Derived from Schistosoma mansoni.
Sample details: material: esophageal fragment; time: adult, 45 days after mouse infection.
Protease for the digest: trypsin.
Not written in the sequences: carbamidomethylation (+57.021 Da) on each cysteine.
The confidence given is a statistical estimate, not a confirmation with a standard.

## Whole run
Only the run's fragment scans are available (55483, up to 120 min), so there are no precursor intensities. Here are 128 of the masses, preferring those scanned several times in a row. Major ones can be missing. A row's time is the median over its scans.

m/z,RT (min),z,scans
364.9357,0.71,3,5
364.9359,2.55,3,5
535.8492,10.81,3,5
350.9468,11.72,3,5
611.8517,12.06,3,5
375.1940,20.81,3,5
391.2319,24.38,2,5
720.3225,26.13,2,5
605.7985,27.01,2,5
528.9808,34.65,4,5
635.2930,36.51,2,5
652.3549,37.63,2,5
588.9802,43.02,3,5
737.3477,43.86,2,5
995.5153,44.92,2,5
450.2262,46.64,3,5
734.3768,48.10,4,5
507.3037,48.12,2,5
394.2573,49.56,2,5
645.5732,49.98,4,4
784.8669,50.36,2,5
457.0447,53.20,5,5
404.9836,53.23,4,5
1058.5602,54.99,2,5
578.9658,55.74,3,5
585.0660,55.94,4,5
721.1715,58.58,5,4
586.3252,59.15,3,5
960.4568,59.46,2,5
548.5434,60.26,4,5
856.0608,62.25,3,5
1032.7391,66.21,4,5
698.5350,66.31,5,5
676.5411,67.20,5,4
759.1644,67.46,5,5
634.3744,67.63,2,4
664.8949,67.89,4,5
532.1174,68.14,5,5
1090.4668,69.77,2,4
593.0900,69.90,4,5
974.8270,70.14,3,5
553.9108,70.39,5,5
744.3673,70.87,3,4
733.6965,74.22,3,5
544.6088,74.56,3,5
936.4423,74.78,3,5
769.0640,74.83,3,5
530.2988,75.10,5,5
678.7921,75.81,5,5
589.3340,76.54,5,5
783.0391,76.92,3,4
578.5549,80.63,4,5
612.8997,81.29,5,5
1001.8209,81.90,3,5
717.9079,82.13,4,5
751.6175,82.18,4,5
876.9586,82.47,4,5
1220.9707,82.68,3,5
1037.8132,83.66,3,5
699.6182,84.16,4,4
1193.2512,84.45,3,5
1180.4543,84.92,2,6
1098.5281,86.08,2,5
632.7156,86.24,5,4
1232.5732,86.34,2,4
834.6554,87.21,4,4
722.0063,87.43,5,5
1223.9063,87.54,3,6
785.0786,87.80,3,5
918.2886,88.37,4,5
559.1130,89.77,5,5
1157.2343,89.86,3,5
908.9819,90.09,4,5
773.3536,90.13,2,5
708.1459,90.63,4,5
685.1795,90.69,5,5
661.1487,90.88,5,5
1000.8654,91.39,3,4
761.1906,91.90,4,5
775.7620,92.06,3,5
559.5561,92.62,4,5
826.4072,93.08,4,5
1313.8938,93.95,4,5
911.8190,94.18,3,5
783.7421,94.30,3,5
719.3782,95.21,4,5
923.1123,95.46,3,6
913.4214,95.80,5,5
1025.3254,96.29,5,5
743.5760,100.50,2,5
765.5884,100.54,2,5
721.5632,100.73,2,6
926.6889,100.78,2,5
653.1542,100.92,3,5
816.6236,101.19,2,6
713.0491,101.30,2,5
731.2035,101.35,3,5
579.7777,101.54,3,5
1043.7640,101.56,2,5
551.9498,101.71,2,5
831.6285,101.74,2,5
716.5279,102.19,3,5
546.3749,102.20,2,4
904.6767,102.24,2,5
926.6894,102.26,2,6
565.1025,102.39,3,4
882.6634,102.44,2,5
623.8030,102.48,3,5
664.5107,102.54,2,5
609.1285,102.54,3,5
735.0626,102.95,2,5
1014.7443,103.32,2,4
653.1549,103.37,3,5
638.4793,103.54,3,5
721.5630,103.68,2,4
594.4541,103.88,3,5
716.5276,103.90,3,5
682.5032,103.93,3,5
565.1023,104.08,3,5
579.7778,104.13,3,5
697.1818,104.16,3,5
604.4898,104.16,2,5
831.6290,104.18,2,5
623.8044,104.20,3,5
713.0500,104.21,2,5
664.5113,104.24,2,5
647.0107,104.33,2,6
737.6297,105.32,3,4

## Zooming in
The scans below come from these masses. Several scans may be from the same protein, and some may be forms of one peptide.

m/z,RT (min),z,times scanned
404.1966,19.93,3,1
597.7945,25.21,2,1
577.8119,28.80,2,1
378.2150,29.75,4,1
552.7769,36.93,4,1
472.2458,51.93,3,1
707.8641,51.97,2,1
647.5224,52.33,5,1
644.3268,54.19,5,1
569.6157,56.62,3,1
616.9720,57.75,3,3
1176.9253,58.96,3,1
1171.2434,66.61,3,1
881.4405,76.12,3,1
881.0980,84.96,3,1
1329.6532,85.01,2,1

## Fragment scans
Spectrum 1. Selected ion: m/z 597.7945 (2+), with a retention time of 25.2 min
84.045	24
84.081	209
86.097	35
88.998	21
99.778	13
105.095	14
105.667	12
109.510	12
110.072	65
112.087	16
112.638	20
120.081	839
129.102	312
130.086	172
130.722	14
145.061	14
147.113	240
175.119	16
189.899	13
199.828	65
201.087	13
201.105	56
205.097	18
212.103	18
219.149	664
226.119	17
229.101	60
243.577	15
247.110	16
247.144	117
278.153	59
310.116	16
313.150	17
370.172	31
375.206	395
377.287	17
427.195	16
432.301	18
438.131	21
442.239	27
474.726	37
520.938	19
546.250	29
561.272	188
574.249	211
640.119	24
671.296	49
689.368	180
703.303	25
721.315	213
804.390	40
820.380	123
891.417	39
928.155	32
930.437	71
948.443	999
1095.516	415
Putative IDs:
1. VFGSDKGEPMK	0.99
From: Basement membrane-specific heparan sulfate proteoglycan core protein (A0A5K4F322)
Fragment ions: 147.11 y1, 278.15 y2, 375.21 y3, 561.27 y5, 689.37 y6, 804.39 y7, 891.42 y8, 948.44 y9, 474.73 y9²⁺, 1095.52 y10, 247.14 b2, 820.38 b8, 129.10 y1-H2O, 130.09 y1-NH3, 930.44 y9-H2O, 219.15 a2, 145.06 internal GS, 201.11 internal PM-CO, 205.10 internal FG, 229.10 internal PM, 84.05 imm E-H2O, 84.08 imm K-NH3, 120.08 imm F

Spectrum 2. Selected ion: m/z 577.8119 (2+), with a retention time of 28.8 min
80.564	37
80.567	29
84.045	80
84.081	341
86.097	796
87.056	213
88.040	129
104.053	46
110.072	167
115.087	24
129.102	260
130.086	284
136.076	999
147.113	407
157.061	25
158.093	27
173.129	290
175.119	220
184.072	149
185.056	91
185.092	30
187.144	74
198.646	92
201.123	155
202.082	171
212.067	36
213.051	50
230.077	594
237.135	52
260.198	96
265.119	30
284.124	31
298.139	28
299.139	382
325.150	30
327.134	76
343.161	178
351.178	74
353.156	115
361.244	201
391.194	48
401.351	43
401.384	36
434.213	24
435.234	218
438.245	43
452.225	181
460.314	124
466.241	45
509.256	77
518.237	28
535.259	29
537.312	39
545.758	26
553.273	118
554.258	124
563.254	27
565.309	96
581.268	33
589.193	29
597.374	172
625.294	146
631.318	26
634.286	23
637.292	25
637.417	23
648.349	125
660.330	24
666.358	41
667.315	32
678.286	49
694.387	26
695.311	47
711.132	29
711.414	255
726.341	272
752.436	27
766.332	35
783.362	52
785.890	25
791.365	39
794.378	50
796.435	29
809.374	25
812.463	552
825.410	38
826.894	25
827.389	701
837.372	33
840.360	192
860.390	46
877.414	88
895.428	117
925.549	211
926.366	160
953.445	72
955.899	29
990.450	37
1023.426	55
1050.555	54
Putative IDs:
1. NDLTNHVTIK	0.99
From: Basement membrane-specific heparan sulfate proteoglycan core protein (A0A5K4F322)
Fragment ions: 147.11 y1, 260.20 y2, 361.24 y3, 460.31 y4, 597.37 y5, 711.41 y6, 812.46 y7, 925.55 y8, 230.08 b2, 343.16 b3, 695.31 b6, 794.38 b7, 895.43 b8, 129.10 y1-H2O, 130.09 y1-NH3, 694.39 y6-NH3, 212.07 b2-H2O, 213.05 b2-NH3, 325.15 b3-H2O, 678.29 b6-NH3, 877.41 b8-H2O, 87.06 a1, 202.08 a2, 667.32 a6, 351.18 internal NHV, 353.16 internal TNH, 452.23 internal TNHV, 466.24 internal LTNH, 84.08 imm K-NH3, 86.10 imm L/I, 88.04 imm D, 110.07 imm H

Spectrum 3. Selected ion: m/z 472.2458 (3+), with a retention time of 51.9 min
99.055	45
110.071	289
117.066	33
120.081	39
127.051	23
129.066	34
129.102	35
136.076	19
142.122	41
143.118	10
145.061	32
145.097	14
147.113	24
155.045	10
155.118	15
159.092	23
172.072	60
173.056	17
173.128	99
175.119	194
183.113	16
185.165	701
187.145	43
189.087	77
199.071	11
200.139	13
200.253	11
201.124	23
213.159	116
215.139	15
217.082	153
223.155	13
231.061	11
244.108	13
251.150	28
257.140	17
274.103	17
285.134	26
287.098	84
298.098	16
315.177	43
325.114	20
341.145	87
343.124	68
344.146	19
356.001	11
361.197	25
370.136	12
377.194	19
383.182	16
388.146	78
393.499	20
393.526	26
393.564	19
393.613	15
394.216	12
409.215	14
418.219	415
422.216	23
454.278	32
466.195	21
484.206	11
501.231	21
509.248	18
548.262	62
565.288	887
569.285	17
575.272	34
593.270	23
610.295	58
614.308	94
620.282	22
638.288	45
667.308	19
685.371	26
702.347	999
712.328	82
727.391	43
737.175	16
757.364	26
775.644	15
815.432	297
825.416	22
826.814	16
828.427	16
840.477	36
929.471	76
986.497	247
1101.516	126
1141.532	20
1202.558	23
Putative IDs:
1. VLTDGNLHFGWR	0.99
From: Basement membrane-specific heparan sulfate proteoglycan core protein (A0A5K4F322)
Fragment ions: 175.12 y1, 361.20 y2, 418.22 y3, 565.29 y4, 702.35 y5, 815.43 y6, 929.47 y7, 986.50 y8, 1101.52 y9, 1202.56 y10, 213.16 b2, 548.26 y4-NH3, 593.27 y10-NH3²⁺, 185.17 a2, 145.06 internal DG-CO, 172.07 internal GN, 173.06 internal DG, 187.15 internal LT-CO, 189.09 internal TD-CO, 199.07 internal TD-H2O, 215.14 internal LT, 217.08 internal TD, 223.16 internal LH-CO, 244.11 internal GW, 251.15 internal LH, 257.14 internal HF-CO, 274.10 internal TDG, 285.13 internal HF, 287.10 internal DGN, 388.15 internal TDGN, 422.22 internal GNLH, 110.07 imm H, 120.08 imm F, 159.09 imm W

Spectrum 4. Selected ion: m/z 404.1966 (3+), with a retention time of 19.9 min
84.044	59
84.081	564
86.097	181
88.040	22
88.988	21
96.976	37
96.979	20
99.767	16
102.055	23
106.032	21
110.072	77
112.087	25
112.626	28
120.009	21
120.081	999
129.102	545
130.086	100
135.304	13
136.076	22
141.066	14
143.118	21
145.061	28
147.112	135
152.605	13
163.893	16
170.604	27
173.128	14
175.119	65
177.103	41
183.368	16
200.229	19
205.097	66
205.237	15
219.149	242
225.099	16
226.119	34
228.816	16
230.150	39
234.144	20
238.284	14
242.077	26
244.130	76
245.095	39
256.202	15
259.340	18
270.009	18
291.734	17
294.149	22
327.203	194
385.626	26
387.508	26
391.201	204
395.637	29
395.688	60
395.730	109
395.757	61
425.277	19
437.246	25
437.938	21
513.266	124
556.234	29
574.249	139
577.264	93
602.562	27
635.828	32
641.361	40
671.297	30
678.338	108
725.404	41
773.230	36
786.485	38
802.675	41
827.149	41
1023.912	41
Against scan 1, the neutral mass is about 15.99 Da heavier. Shared peaks include that scan's y1. Shifted by that mass: that scan's y2 to 294.15, y5 to 577.26.
Putative IDs:
1. VFGSDKGEPM(ox)K	0.90
From: Basement membrane-specific heparan sulfate proteoglycan core protein (A0A5K4F322)
Fragment ions: 147.11 y1, 294.15 y2, 577.26 y5, 391.20 b4, 129.10 y1-H2O, 130.09 y1-NH3, 230.15 y2-CH4SO, 327.20 y3-CH4SO, 513.27 y5-CH4SO, 641.36 y6-CH4SO, 219.15 a2, 84.04 imm E-H2O, 84.08 imm K-NH3, 88.04 imm D, 102.06 imm E, 120.08 imm F

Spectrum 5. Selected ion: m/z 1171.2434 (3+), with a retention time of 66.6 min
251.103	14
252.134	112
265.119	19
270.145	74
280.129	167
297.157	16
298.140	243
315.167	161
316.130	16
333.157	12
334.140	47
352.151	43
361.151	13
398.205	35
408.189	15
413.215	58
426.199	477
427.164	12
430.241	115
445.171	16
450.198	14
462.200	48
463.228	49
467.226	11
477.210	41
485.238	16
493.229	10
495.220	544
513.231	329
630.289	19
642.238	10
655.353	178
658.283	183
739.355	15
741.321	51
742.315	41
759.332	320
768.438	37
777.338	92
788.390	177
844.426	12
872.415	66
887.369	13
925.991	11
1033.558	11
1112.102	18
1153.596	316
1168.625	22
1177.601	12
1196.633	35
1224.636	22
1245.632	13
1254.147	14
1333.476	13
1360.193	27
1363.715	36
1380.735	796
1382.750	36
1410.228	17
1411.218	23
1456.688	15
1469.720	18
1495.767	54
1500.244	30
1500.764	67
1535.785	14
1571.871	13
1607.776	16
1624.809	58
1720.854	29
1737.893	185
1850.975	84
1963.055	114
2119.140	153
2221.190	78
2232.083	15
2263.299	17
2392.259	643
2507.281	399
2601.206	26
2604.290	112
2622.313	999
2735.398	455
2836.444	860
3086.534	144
Putative IDs:
1. (pyro)-QSVQSYTIDDGNTGVLIIEDARPSSNLPQPSAR	0.99
From: Basement membrane-specific heparan sulfate proteoglycan core protein (A0A5K4F322)
Fragment ions: 430.24 y4, 655.35 y6, 768.44 y7, 1153.60 y11, 1380.74 y13, 1495.77 y14, 1624.81 y15, 1737.89 y16, 1850.98 y17, 925.99 y17²⁺, 2221.19 y21, 2392.26 y23, 1196.63 y23²⁺, 2507.28 y24, 1254.15 y24²⁺, 2622.31 y25, 2735.40 y26, 2836.44 y27, 3086.53 y29, 298.14 b3, 426.20 b4, 513.23 b5, 777.34 b7, 413.22 y4-NH3, 1363.72 y13-NH3, 1720.85 y16-NH3, 1245.63 y24-NH3²⁺, 2604.29 y25-H2O, 280.13 b3-H2O, 408.19 b4-H2O, 495.22 b5-H2O, 658.28 b6-H2O, 759.33 b7-H2O, 872.42 b8-H2O, 270.15 a3, 398.21 a4, 485.24 a5, 251.10 internal SY, 265.12 internal YT, 297.16 internal SVQ-H2O, 315.17 internal SVQ, 334.14 internal SYT-H2O, 352.15 internal SYT, 493.23 internal YTID

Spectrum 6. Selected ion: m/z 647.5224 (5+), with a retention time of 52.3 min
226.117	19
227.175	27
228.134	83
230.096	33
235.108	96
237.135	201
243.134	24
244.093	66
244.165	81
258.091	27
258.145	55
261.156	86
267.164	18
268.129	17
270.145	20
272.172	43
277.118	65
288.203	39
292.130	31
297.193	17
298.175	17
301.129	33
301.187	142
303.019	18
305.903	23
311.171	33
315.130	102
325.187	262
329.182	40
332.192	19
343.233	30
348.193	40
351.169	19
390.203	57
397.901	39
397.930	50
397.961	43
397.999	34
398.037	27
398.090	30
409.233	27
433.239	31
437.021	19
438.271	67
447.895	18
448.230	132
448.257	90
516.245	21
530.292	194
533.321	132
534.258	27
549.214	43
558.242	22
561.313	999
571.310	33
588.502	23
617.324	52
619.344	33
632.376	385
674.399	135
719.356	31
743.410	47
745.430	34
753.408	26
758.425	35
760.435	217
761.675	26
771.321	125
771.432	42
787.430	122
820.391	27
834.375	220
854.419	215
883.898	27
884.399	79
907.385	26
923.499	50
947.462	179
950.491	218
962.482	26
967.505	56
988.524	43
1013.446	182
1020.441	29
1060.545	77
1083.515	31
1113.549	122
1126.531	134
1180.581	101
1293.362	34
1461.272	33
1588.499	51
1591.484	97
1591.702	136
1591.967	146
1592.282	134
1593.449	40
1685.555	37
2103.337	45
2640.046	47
Putative IDs:
1. VHPNLIADQIEM(ox)NHNQLHYYGLSPTANK	0.99
From: Basement membrane-specific heparan sulfate proteoglycan core protein (A0A5K4F322)
Fragment ions: 261.16 y2, 332.19 y3, 433.24 y4, 530.29 y5, 617.32 y6, 787.43 y8, 950.49 y9, 1113.55 y10, 237.14 b2, 448.23 b4, 561.31 b5, 674.40 b6, 745.43 b7, 988.52 b9, 533.32 a5, 258.15 internal GLS, 270.15 internal PTA, 298.18 internal LSP, 315.13 internal ADQ, 325.19 internal PNL, 438.27 internal PNLI

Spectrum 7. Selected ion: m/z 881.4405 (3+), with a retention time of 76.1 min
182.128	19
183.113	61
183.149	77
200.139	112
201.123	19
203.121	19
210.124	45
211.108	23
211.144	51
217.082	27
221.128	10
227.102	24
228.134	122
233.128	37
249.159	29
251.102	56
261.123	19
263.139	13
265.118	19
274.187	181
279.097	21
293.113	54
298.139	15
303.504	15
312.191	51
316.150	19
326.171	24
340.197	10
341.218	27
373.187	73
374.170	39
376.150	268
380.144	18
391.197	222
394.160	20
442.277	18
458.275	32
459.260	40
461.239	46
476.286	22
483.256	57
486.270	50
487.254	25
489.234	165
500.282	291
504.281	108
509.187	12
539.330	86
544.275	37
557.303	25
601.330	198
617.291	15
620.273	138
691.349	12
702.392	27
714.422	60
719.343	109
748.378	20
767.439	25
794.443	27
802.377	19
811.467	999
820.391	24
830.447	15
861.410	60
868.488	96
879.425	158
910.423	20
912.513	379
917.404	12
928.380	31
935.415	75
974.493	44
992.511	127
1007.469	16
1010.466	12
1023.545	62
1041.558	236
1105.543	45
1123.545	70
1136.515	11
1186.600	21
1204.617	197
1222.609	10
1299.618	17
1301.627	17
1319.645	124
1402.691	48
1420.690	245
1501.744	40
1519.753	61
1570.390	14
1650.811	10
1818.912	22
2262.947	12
Putative IDs:
1. QVYIPYDLMVTDYETPITPEVR	0.99
From: Basement membrane-specific heparan sulfate proteoglycan core protein (A0A5K4F322)
Fragment ions: 274.19 y2, 500.28 y4, 811.47 y7, 912.51 y8, 1041.56 y9, 1204.62 y10, 1319.65 y11, 1420.69 y12, 1519.75 y13, 1650.81 y14, 228.13 b2, 391.20 b3, 504.28 b4, 601.33 b5, 879.43 b7, 992.51 b8, 1123.55 b9, 1222.61 b10, 483.26 y4-NH3, 794.44 y7-NH3, 1023.55 y9-H2O, 1186.60 y10-H2O, 1301.63 y11-H2O, 1402.69 y12-H2O, 1501.74 y13-H2O, 210.12 b2-H2O, 211.11 b2-NH3, 373.19 b3-H2O, 374.17 b3-NH3, 486.27 b4-H2O, 487.25 b4-NH3, 861.41 b7-H2O, 974.49 b8-H2O, 1105.54 b9-H2O, 200.14 a2, 476.29 a4, 183.11 internal VT-H2O, 183.15 internal IP-CO, 201.12 internal VT, 211.14 internal IP, 217.08 internal TD, 227.10 internal PE, 233.13 internal PY-CO, 251.10 internal YD-CO, 261.12 internal PY, 263.14 internal VY, 265.12 internal YE-CO, 279.10 internal YD, 293.11 internal YE, 298.14 internal VTD-H2O, 312.19 internal TPI, 316.15 internal VTD, 326.17 internal PEV, 376.15 internal PYD, 380.14 internal TDY, 394.16 internal YET, 489.23 internal IPYD, 509.19 internal TDYE, 620.27 internal PYDLM, 719.34 internal PYDLMV
Looks chimeric with: HSKPIQQVIVEITDGGCDYTFECVGNVATMR, charge 4, m/z 881.92; its peaks: 691.35 y6, 748.38 y7, 1007.47 y9, 1136.52 y10

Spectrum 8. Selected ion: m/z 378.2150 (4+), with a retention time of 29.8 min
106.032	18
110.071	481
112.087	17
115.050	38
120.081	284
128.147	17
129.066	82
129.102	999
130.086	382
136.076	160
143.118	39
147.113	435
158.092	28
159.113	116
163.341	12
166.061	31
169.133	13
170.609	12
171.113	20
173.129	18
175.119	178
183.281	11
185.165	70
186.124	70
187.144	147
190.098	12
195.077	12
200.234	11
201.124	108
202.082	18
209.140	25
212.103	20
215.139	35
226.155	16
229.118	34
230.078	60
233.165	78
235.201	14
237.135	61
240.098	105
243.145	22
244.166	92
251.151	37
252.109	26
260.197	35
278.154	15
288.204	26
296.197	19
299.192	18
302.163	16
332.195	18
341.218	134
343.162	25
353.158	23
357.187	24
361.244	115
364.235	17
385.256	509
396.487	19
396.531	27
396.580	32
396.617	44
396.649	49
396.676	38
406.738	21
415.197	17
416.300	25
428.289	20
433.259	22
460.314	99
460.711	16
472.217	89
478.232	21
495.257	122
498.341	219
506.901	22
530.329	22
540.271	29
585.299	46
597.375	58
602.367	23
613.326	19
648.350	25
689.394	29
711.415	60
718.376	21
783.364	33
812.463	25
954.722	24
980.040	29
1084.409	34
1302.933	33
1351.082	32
Compared with scan 2, this peptide measures about 355.22 Da heavier. Recurring here: that scan's y1, y2, y3, y4, y5, y6 and y7. Moved by the same mass: scan 2's b2 to 585.30 (b6 here).
Putative IDs:
1. IGGKNDLTNHVTIK	0.99
From: Basement membrane-specific heparan sulfate proteoglycan core protein (A0A5K4F322)
Fragment ions: 147.11 y1, 260.20 y2, 361.24 y3, 460.31 y4, 597.38 y5, 299.19 y5²⁺, 711.42 y6, 812.46 y7, 406.74 y7²⁺, 171.11 b2, 585.30 b6, 129.10 y1-H2O, 130.09 y1-NH3, 143.12 a2, 243.15 internal GGK, 343.16 internal NDL, 353.16 internal TNH, 357.19 internal GGKN, 415.20 internal GKND, 110.07 imm H

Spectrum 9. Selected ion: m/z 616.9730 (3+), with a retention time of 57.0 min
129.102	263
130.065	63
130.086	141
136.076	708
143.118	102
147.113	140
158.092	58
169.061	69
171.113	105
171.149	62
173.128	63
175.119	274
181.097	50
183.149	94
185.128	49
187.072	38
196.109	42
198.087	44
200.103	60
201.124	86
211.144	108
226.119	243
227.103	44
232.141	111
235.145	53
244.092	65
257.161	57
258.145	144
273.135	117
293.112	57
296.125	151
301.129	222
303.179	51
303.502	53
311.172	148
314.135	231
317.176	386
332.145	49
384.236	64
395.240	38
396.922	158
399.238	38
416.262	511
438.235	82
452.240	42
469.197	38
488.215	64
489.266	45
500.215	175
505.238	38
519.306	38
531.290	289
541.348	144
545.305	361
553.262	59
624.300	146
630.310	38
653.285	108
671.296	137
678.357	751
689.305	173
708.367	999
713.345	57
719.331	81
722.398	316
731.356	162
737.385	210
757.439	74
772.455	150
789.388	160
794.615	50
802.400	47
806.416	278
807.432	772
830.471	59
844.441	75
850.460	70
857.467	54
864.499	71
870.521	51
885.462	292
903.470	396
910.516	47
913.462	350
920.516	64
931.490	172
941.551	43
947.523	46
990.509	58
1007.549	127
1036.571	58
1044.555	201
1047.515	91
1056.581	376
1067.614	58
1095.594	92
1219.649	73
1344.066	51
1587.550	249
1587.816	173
Putative IDs:
1. HYWTTIGSPQFDALGR	0.99
From: Basement membrane-specific heparan sulfate proteoglycan core protein (A0A5K4F322)
Fragment ions: 175.12 y1, 232.14 y2, 416.26 y4, 531.29 y5, 678.36 y6, 806.42 y7, 903.47 y8, 452.24 y8²⁺, 990.51 y9, 1047.52 y10, 301.13 b2, 689.31 b5, 158.09 y1-NH3, 399.24 y4-NH3, 789.39 y7-NH3, 885.46 y8-H2O, 469.20 b3-H2O, 671.30 b5-H2O, 273.14 a2, 258.15 internal IGS, 488.22 internal PQFD, 136.08 imm Y
Looks chimeric with: KLESGDTLSLVYELQR, charge 3, m/z 617.67; its peaks: 303.18 y2, 545.31 y4, 630.31 b6, 708.37 y5, 731.36 b7, 807.43 y6, 844.44 b8, 920.52 y7, 1007.55 y8, 1044.56 b10

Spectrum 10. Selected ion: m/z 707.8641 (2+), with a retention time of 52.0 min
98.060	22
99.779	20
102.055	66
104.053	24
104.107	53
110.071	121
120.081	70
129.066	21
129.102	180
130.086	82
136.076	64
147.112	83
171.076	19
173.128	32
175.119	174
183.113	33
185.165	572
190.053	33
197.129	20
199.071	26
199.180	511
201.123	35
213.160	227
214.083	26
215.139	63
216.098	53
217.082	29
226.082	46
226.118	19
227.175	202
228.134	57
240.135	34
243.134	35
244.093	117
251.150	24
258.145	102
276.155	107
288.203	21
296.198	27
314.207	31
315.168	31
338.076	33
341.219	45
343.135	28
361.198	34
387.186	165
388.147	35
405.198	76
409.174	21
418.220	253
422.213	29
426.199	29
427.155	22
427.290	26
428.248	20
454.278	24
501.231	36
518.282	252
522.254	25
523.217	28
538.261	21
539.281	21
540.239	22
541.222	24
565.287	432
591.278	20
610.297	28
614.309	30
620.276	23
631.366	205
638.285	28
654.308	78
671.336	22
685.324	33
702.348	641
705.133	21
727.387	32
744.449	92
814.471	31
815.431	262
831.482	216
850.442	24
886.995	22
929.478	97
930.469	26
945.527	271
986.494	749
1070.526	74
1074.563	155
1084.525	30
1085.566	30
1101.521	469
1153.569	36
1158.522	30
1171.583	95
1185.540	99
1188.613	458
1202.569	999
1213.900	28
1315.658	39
The same neutral mass as scan 3, in a different charge state and at about the same time. Shared peaks include scan 3's y3, y4, y5, y6, y7, y8, y9 and y10.
Putative IDs:
1. VLTDGNLHFGWR	0.99
From: Basement membrane-specific heparan sulfate proteoglycan core protein (A0A5K4F322)
Fragment ions: 175.12 y1, 361.20 y2, 418.22 y3, 565.29 y4, 702.35 y5, 815.43 y6, 929.48 y7, 986.49 y8, 1101.52 y9, 1202.57 y10, 1315.66 y11, 213.16 b2, 314.21 b3, 850.44 b8, 685.32 y5-NH3, 1185.54 y10-NH3, 296.20 b3-H2O, 185.17 a2, 197.13 internal LT-H2O, 199.07 internal TD-H2O, 215.14 internal LT, 217.08 internal TD, 228.13 internal NL, 251.15 internal LH, 387.19 internal LTDG, 388.15 internal TDGN, 422.21 internal GNLH, 110.07 imm H, 120.08 imm F
Looks chimeric with: LLNENSLLLEEK, charge 2, m/z 707.89; its peaks: 147.11 y1, 227.18 b2, 276.16 y2, 341.22 b3, 405.20 y3, 518.28 y4, 631.37 y5, 671.34 b6, 744.45 y6, 831.48 y7, 945.53 y8, 1074.56 y9, 1188.61 y10

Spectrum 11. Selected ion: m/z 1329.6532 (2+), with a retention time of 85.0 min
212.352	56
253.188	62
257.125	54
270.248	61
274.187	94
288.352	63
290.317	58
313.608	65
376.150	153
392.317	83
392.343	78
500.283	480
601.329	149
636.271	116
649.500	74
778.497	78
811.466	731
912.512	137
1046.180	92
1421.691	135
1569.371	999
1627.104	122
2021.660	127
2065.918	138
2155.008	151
Compared with scan 7, the neutral mass is about 15.99 Da heavier. Shared peaks include scan 7's b5, y2, y4, y7 and y8.
Putative IDs:
1. QVYIPYDLM(ox)VTDYETPITPEVR	0.90
From: Basement membrane-specific heparan sulfate proteoglycan core protein (A0A5K4F322)
Fragment ions: 274.19 y2, 500.28 y4, 811.47 y7, 912.51 y8, 2155.01 y18, 601.33 b5, 376.15 internal PYD, 636.27 internal PYDLM(ox)

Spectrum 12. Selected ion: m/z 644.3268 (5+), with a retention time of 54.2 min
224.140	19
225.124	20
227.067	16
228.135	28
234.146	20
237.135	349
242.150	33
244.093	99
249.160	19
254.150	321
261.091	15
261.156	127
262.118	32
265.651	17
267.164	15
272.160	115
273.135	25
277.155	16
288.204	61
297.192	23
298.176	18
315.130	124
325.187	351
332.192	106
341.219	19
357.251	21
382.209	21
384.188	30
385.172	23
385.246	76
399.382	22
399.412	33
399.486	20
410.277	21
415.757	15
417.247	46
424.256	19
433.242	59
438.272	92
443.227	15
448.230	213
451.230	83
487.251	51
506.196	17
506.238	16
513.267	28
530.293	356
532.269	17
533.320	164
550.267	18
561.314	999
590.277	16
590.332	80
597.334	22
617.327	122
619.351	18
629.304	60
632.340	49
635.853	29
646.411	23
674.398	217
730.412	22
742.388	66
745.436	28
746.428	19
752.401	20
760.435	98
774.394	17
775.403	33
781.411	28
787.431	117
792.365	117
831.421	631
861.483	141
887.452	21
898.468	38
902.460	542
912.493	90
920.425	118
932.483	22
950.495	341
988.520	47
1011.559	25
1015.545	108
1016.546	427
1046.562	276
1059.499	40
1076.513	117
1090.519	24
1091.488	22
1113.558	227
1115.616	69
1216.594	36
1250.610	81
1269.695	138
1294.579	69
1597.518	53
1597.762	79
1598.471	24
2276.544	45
Against scan 6, this peptide measures about 15.98 Da lighter. The peaks in common include that scan's y2, y3, y4, y5, y6, y8, y9 and y10.
Putative IDs:
1. VHPNLIADQIEMNHNQLHYYGLSPTANK	0.90
From: Basement membrane-specific heparan sulfate proteoglycan core protein (A0A5K4F322)
Fragment ions: 261.16 y2, 332.19 y3, 433.24 y4, 530.29 y5, 265.65 y5²⁺, 617.33 y6, 730.41 y7, 787.43 y8, 950.50 y9, 1113.56 y10, 1250.61 y11, 237.14 b2, 448.23 b4, 561.31 b5, 674.40 b6, 745.44 b7, 988.52 b9, 513.27 y5-NH3, 932.48 y9-H2O, 533.32 a5, 298.18 internal LSP, 315.13 internal ADQ, 325.19 internal PNL, 341.22 internal NLI, 384.19 internal PTAN, 438.27 internal PNLI
Looks chimeric with: ATVLAGELDELR, charge 2, m/z 643.85; its peaks: 272.16 b3, 288.20 y2, 385.25 b4, 417.25 y3, 532.27 y4, 774.39 y6, 831.42 y7, 902.46 y8, 1015.55 y9

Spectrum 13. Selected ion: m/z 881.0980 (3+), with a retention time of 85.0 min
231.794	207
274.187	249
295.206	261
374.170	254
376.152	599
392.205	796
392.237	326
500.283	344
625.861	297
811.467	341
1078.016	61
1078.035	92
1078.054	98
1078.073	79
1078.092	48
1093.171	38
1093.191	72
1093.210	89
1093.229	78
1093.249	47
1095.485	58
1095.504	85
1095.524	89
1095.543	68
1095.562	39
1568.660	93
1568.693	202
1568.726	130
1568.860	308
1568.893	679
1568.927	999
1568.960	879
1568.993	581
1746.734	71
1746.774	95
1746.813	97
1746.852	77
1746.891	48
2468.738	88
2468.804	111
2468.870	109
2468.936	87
Against scan 11, this peptide measures about 17.02 Da lighter. Recurring here: that scan's y2, y4 and y7.
Putative IDs:
1. (pyro)-QVYIPYDLM(ox)VTDYETPITPEVR	0.60
From: Basement membrane-specific heparan sulfate proteoglycan core protein (A0A5K4F322), if the peptide is right
Fragment ions: 274.19 y2, 500.28 y4, 811.47 y7, 1078.02 y18²⁺, 374.17 b3

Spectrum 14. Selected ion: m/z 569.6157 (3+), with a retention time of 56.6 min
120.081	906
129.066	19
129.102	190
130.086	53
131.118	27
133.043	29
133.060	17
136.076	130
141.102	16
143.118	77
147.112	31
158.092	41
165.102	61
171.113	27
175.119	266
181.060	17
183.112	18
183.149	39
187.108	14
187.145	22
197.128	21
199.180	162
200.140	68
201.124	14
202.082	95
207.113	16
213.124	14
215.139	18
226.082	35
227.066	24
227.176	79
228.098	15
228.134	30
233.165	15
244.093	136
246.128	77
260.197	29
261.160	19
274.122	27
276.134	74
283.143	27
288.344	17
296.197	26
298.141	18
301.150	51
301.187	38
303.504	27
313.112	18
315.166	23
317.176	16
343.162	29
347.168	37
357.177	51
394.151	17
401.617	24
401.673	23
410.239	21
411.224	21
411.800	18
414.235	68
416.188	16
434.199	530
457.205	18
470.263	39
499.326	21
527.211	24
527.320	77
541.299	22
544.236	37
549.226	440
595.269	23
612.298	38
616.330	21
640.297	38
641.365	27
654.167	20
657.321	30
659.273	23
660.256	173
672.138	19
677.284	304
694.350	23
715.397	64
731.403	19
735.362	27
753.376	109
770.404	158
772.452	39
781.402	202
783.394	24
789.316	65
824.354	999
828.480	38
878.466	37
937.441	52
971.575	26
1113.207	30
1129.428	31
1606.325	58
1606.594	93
Putative IDs:
1. ILSNVNEIFQDSGDR	0.99
From: Basement membrane-specific heparan sulfate proteoglycan core protein (A0A5K4F322)
Fragment ions: 175.12 y1, 347.17 y3, 434.20 y4, 549.23 y5, 677.28 y6, 824.35 y7, 937.44 y8, 640.30 y11²⁺, 227.18 b2, 527.32 b5, 641.37 b6, 770.40 b7, 158.09 y1-NH3, 416.19 y4-H2O, 659.27 y6-H2O, 660.26 y6-NH3, 296.20 b3-H2O, 410.24 b4-H2O, 411.22 b4-NH3, 753.38 b7-NH3, 199.18 a2, 499.33 a5, 183.11 internal LS-H2O, 201.12 internal LS, 202.08 internal SN, 226.08 internal NE-H2O, 233.17 internal IF-CO, 244.09 internal NE, 261.16 internal IF, 276.13 internal FQ, 301.15 internal SNV, 315.17 internal LSN, 343.16 internal VNE, 357.18 internal NEI, 414.24 internal LSNV, 457.21 internal NVNE, 120.08 imm F
Looks chimeric with: YFLVSIDGPK, charge 2, m/z 569.81; its peaks: 147.11 y1, 301.19 y3, 616.33 y6, 715.40 y7, 828.48 y8

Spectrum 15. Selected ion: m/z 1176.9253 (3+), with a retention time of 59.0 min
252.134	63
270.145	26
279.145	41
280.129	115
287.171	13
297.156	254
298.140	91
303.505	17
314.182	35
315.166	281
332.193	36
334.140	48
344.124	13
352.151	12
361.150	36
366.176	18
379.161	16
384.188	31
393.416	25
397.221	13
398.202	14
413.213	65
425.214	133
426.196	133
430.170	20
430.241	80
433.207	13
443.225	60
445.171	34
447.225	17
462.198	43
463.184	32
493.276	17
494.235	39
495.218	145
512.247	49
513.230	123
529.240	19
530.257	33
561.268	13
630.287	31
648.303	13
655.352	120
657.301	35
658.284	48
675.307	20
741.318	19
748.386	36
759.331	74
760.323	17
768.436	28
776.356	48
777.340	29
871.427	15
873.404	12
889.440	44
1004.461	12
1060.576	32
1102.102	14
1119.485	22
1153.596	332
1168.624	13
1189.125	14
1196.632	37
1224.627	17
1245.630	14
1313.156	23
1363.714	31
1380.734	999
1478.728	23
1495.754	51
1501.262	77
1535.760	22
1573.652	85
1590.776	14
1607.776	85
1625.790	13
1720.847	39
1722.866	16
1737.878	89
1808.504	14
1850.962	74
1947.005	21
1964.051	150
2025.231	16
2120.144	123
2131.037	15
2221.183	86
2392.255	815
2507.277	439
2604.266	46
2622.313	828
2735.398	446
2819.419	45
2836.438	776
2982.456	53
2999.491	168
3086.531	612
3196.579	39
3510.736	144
Relative to scan 5, this peptide measures about 17.05 Da heavier. Recurring here: scan 5's y21, y23, y23²⁺, y24, y25, y26, y27 and y29.
Putative IDs:
1. QSVQSYTIDDGNTGVLIIEDARPSSNLPQPSAR	0.99
From: Basement membrane-specific heparan sulfate proteoglycan core protein (A0A5K4F322)
Fragment ions: 430.24 y4, 655.35 y6, 768.44 y7, 1153.60 y11, 1380.73 y13, 1495.75 y14, 748.39 y14²⁺, 1737.88 y16, 1850.96 y17, 1964.05 y18, 2120.14 y20, 1060.58 y20²⁺, 2221.18 y21, 2392.26 y23, 1196.63 y23²⁺, 2507.28 y24, 2622.31 y25, 2735.40 y26, 2836.44 y27, 2999.49 y28, 3086.53 y29, 315.17 b3, 443.23 b4, 530.26 b5, 3196.58 b30, 413.21 y4-NH3, 1363.71 y13-NH3, 1478.73 y14-NH3, 1720.85 y16-NH3, 1102.10 y21-H2O²⁺, 1245.63 y24-NH3²⁺, 2819.42 y27-NH3, 2982.46 y28-NH3, 297.16 b3-H2O, 298.14 b3-NH3, 425.21 b4-H2O, 426.20 b4-NH3, 512.25 b5-H2O, 513.23 b5-NH3, 675.31 b6-H2O, 776.36 b7-H2O, 777.34 b7-NH3, 889.44 b8-H2O, 1004.46 b9-H2O, 1119.49 b10-H2O, 2131.04 b20-H2O, 287.17 a3, 334.14 internal SYT-H2O, 352.15 internal SYT, 361.15 internal QSY-H2O, 379.16 internal QSY, 384.19 internal QPSA

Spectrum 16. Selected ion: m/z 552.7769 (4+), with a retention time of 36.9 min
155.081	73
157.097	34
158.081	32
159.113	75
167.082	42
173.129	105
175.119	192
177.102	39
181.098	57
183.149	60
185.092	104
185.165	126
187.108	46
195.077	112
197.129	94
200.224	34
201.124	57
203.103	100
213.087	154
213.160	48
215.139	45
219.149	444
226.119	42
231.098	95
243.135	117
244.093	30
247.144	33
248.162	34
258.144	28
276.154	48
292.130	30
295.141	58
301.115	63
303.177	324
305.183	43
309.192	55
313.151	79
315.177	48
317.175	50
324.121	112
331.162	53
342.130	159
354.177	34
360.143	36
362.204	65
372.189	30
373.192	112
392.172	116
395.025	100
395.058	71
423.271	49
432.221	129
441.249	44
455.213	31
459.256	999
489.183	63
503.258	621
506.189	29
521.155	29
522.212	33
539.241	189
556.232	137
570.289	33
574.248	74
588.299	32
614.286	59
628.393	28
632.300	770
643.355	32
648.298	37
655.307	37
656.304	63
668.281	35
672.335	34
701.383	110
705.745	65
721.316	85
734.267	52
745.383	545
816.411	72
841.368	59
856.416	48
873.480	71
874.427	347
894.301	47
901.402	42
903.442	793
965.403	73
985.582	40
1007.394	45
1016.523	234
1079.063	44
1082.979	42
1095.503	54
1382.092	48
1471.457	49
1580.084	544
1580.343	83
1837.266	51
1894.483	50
Putative IDs:
1. VFGSDKGEPM(ox)KISDIEPGGTK	0.99
From: Basement membrane-specific heparan sulfate proteoglycan core protein (A0A5K4F322)
Fragment ions: 248.16 y2, 305.18 y3, 362.20 y4, 459.26 y5, 588.30 y6, 701.38 y7, 816.41 y8, 903.44 y9, 1016.52 y10, 247.14 b2, 441.25 y5-H2O, 570.29 y6-H2O, 373.19 b4-H2O, 219.15 a2, 292.13 internal FGS, 313.15 internal PGGT, 331.16 internal SDK, 455.21 internal DIEP

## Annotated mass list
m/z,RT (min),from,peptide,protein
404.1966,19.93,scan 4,VFGSDKGEPM(ox)K,Basement membrane-specific heparan sulfate proteoglycan core protein (A0A5K4F322)
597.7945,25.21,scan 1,VFGSDKGEPMK,Basement membrane-specific heparan sulfate proteoglycan core protein (A0A5K4F322)
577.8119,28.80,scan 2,NDLTNHVTIK,Basement membrane-specific heparan sulfate proteoglycan core protein (A0A5K4F322)
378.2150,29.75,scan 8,IGGKNDLTNHVTIK,Basement membrane-specific heparan sulfate proteoglycan core protein (A0A5K4F322)
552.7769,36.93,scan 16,VFGSDKGEPM(ox)KISDIEPGGTK,Basement membrane-specific heparan sulfate proteoglycan core protein (A0A5K4F322)
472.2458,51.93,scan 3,VLTDGNLHFGWR,Basement membrane-specific heparan sulfate proteoglycan core protein (A0A5K4F322)
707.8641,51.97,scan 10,VLTDGNLHFGWR,Basement membrane-specific heparan sulfate proteoglycan core protein (A0A5K4F322)
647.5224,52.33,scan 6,VHPNLIADQIEM(ox)NHNQLHYYGLSPTANK,Basement membrane-specific heparan sulfate proteoglycan core protein (A0A5K4F322)
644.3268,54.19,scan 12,VHPNLIADQIEMNHNQLHYYGLSPTANK,Basement membrane-specific heparan sulfate proteoglycan core protein (A0A5K4F322)
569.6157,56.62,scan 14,ILSNVNEIFQDSGDR,Basement membrane-specific heparan sulfate proteoglycan core protein (A0A5K4F322)
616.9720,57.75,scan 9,HYWTTIGSPQFDALGR,Basement membrane-specific heparan sulfate proteoglycan core protein (A0A5K4F322)
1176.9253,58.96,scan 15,QSVQSYTIDDGNTGVLIIEDARPSSNLPQPSAR,Basement membrane-specific heparan sulfate proteoglycan core protein (A0A5K4F322)
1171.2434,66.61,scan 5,(pyro)-QSVQSYTIDDGNTGVLIIEDARPSSNLPQPSAR,Basement membrane-specific heparan sulfate proteoglycan core protein (A0A5K4F322)
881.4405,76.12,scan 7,QVYIPYDLMVTDYETPITPEVR,Basement membrane-specific heparan sulfate proteoglycan core protein (A0A5K4F322)
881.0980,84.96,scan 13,(pyro)-QVYIPYDLM(ox)VTDYETPITPEVR (uncertain),"Basement membrane-specific heparan sulfate proteoglycan core protein (A0A5K4F322), if the peptide is right"
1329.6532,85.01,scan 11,QVYIPYDLM(ox)VTDYETPITPEVR,Basement membrane-specific heparan sulfate proteoglycan core protein (A0A5K4F322)

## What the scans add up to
- Scans 1, 2, 3, 4, 5, 6, 7, 8, 9, 10, 11, 12, 14, 15 and 16: 10 peptides of Basement membrane-specific heparan sulfate proteoglycan core protein (A0A5K4F322). These scans cover residues 2680-2716, 2765-2780, 2862-2889, 2912-2932, 2946-2959, 2978-2989 and 3006-3038 of its 6807 residues. Scan 13 may belong here too.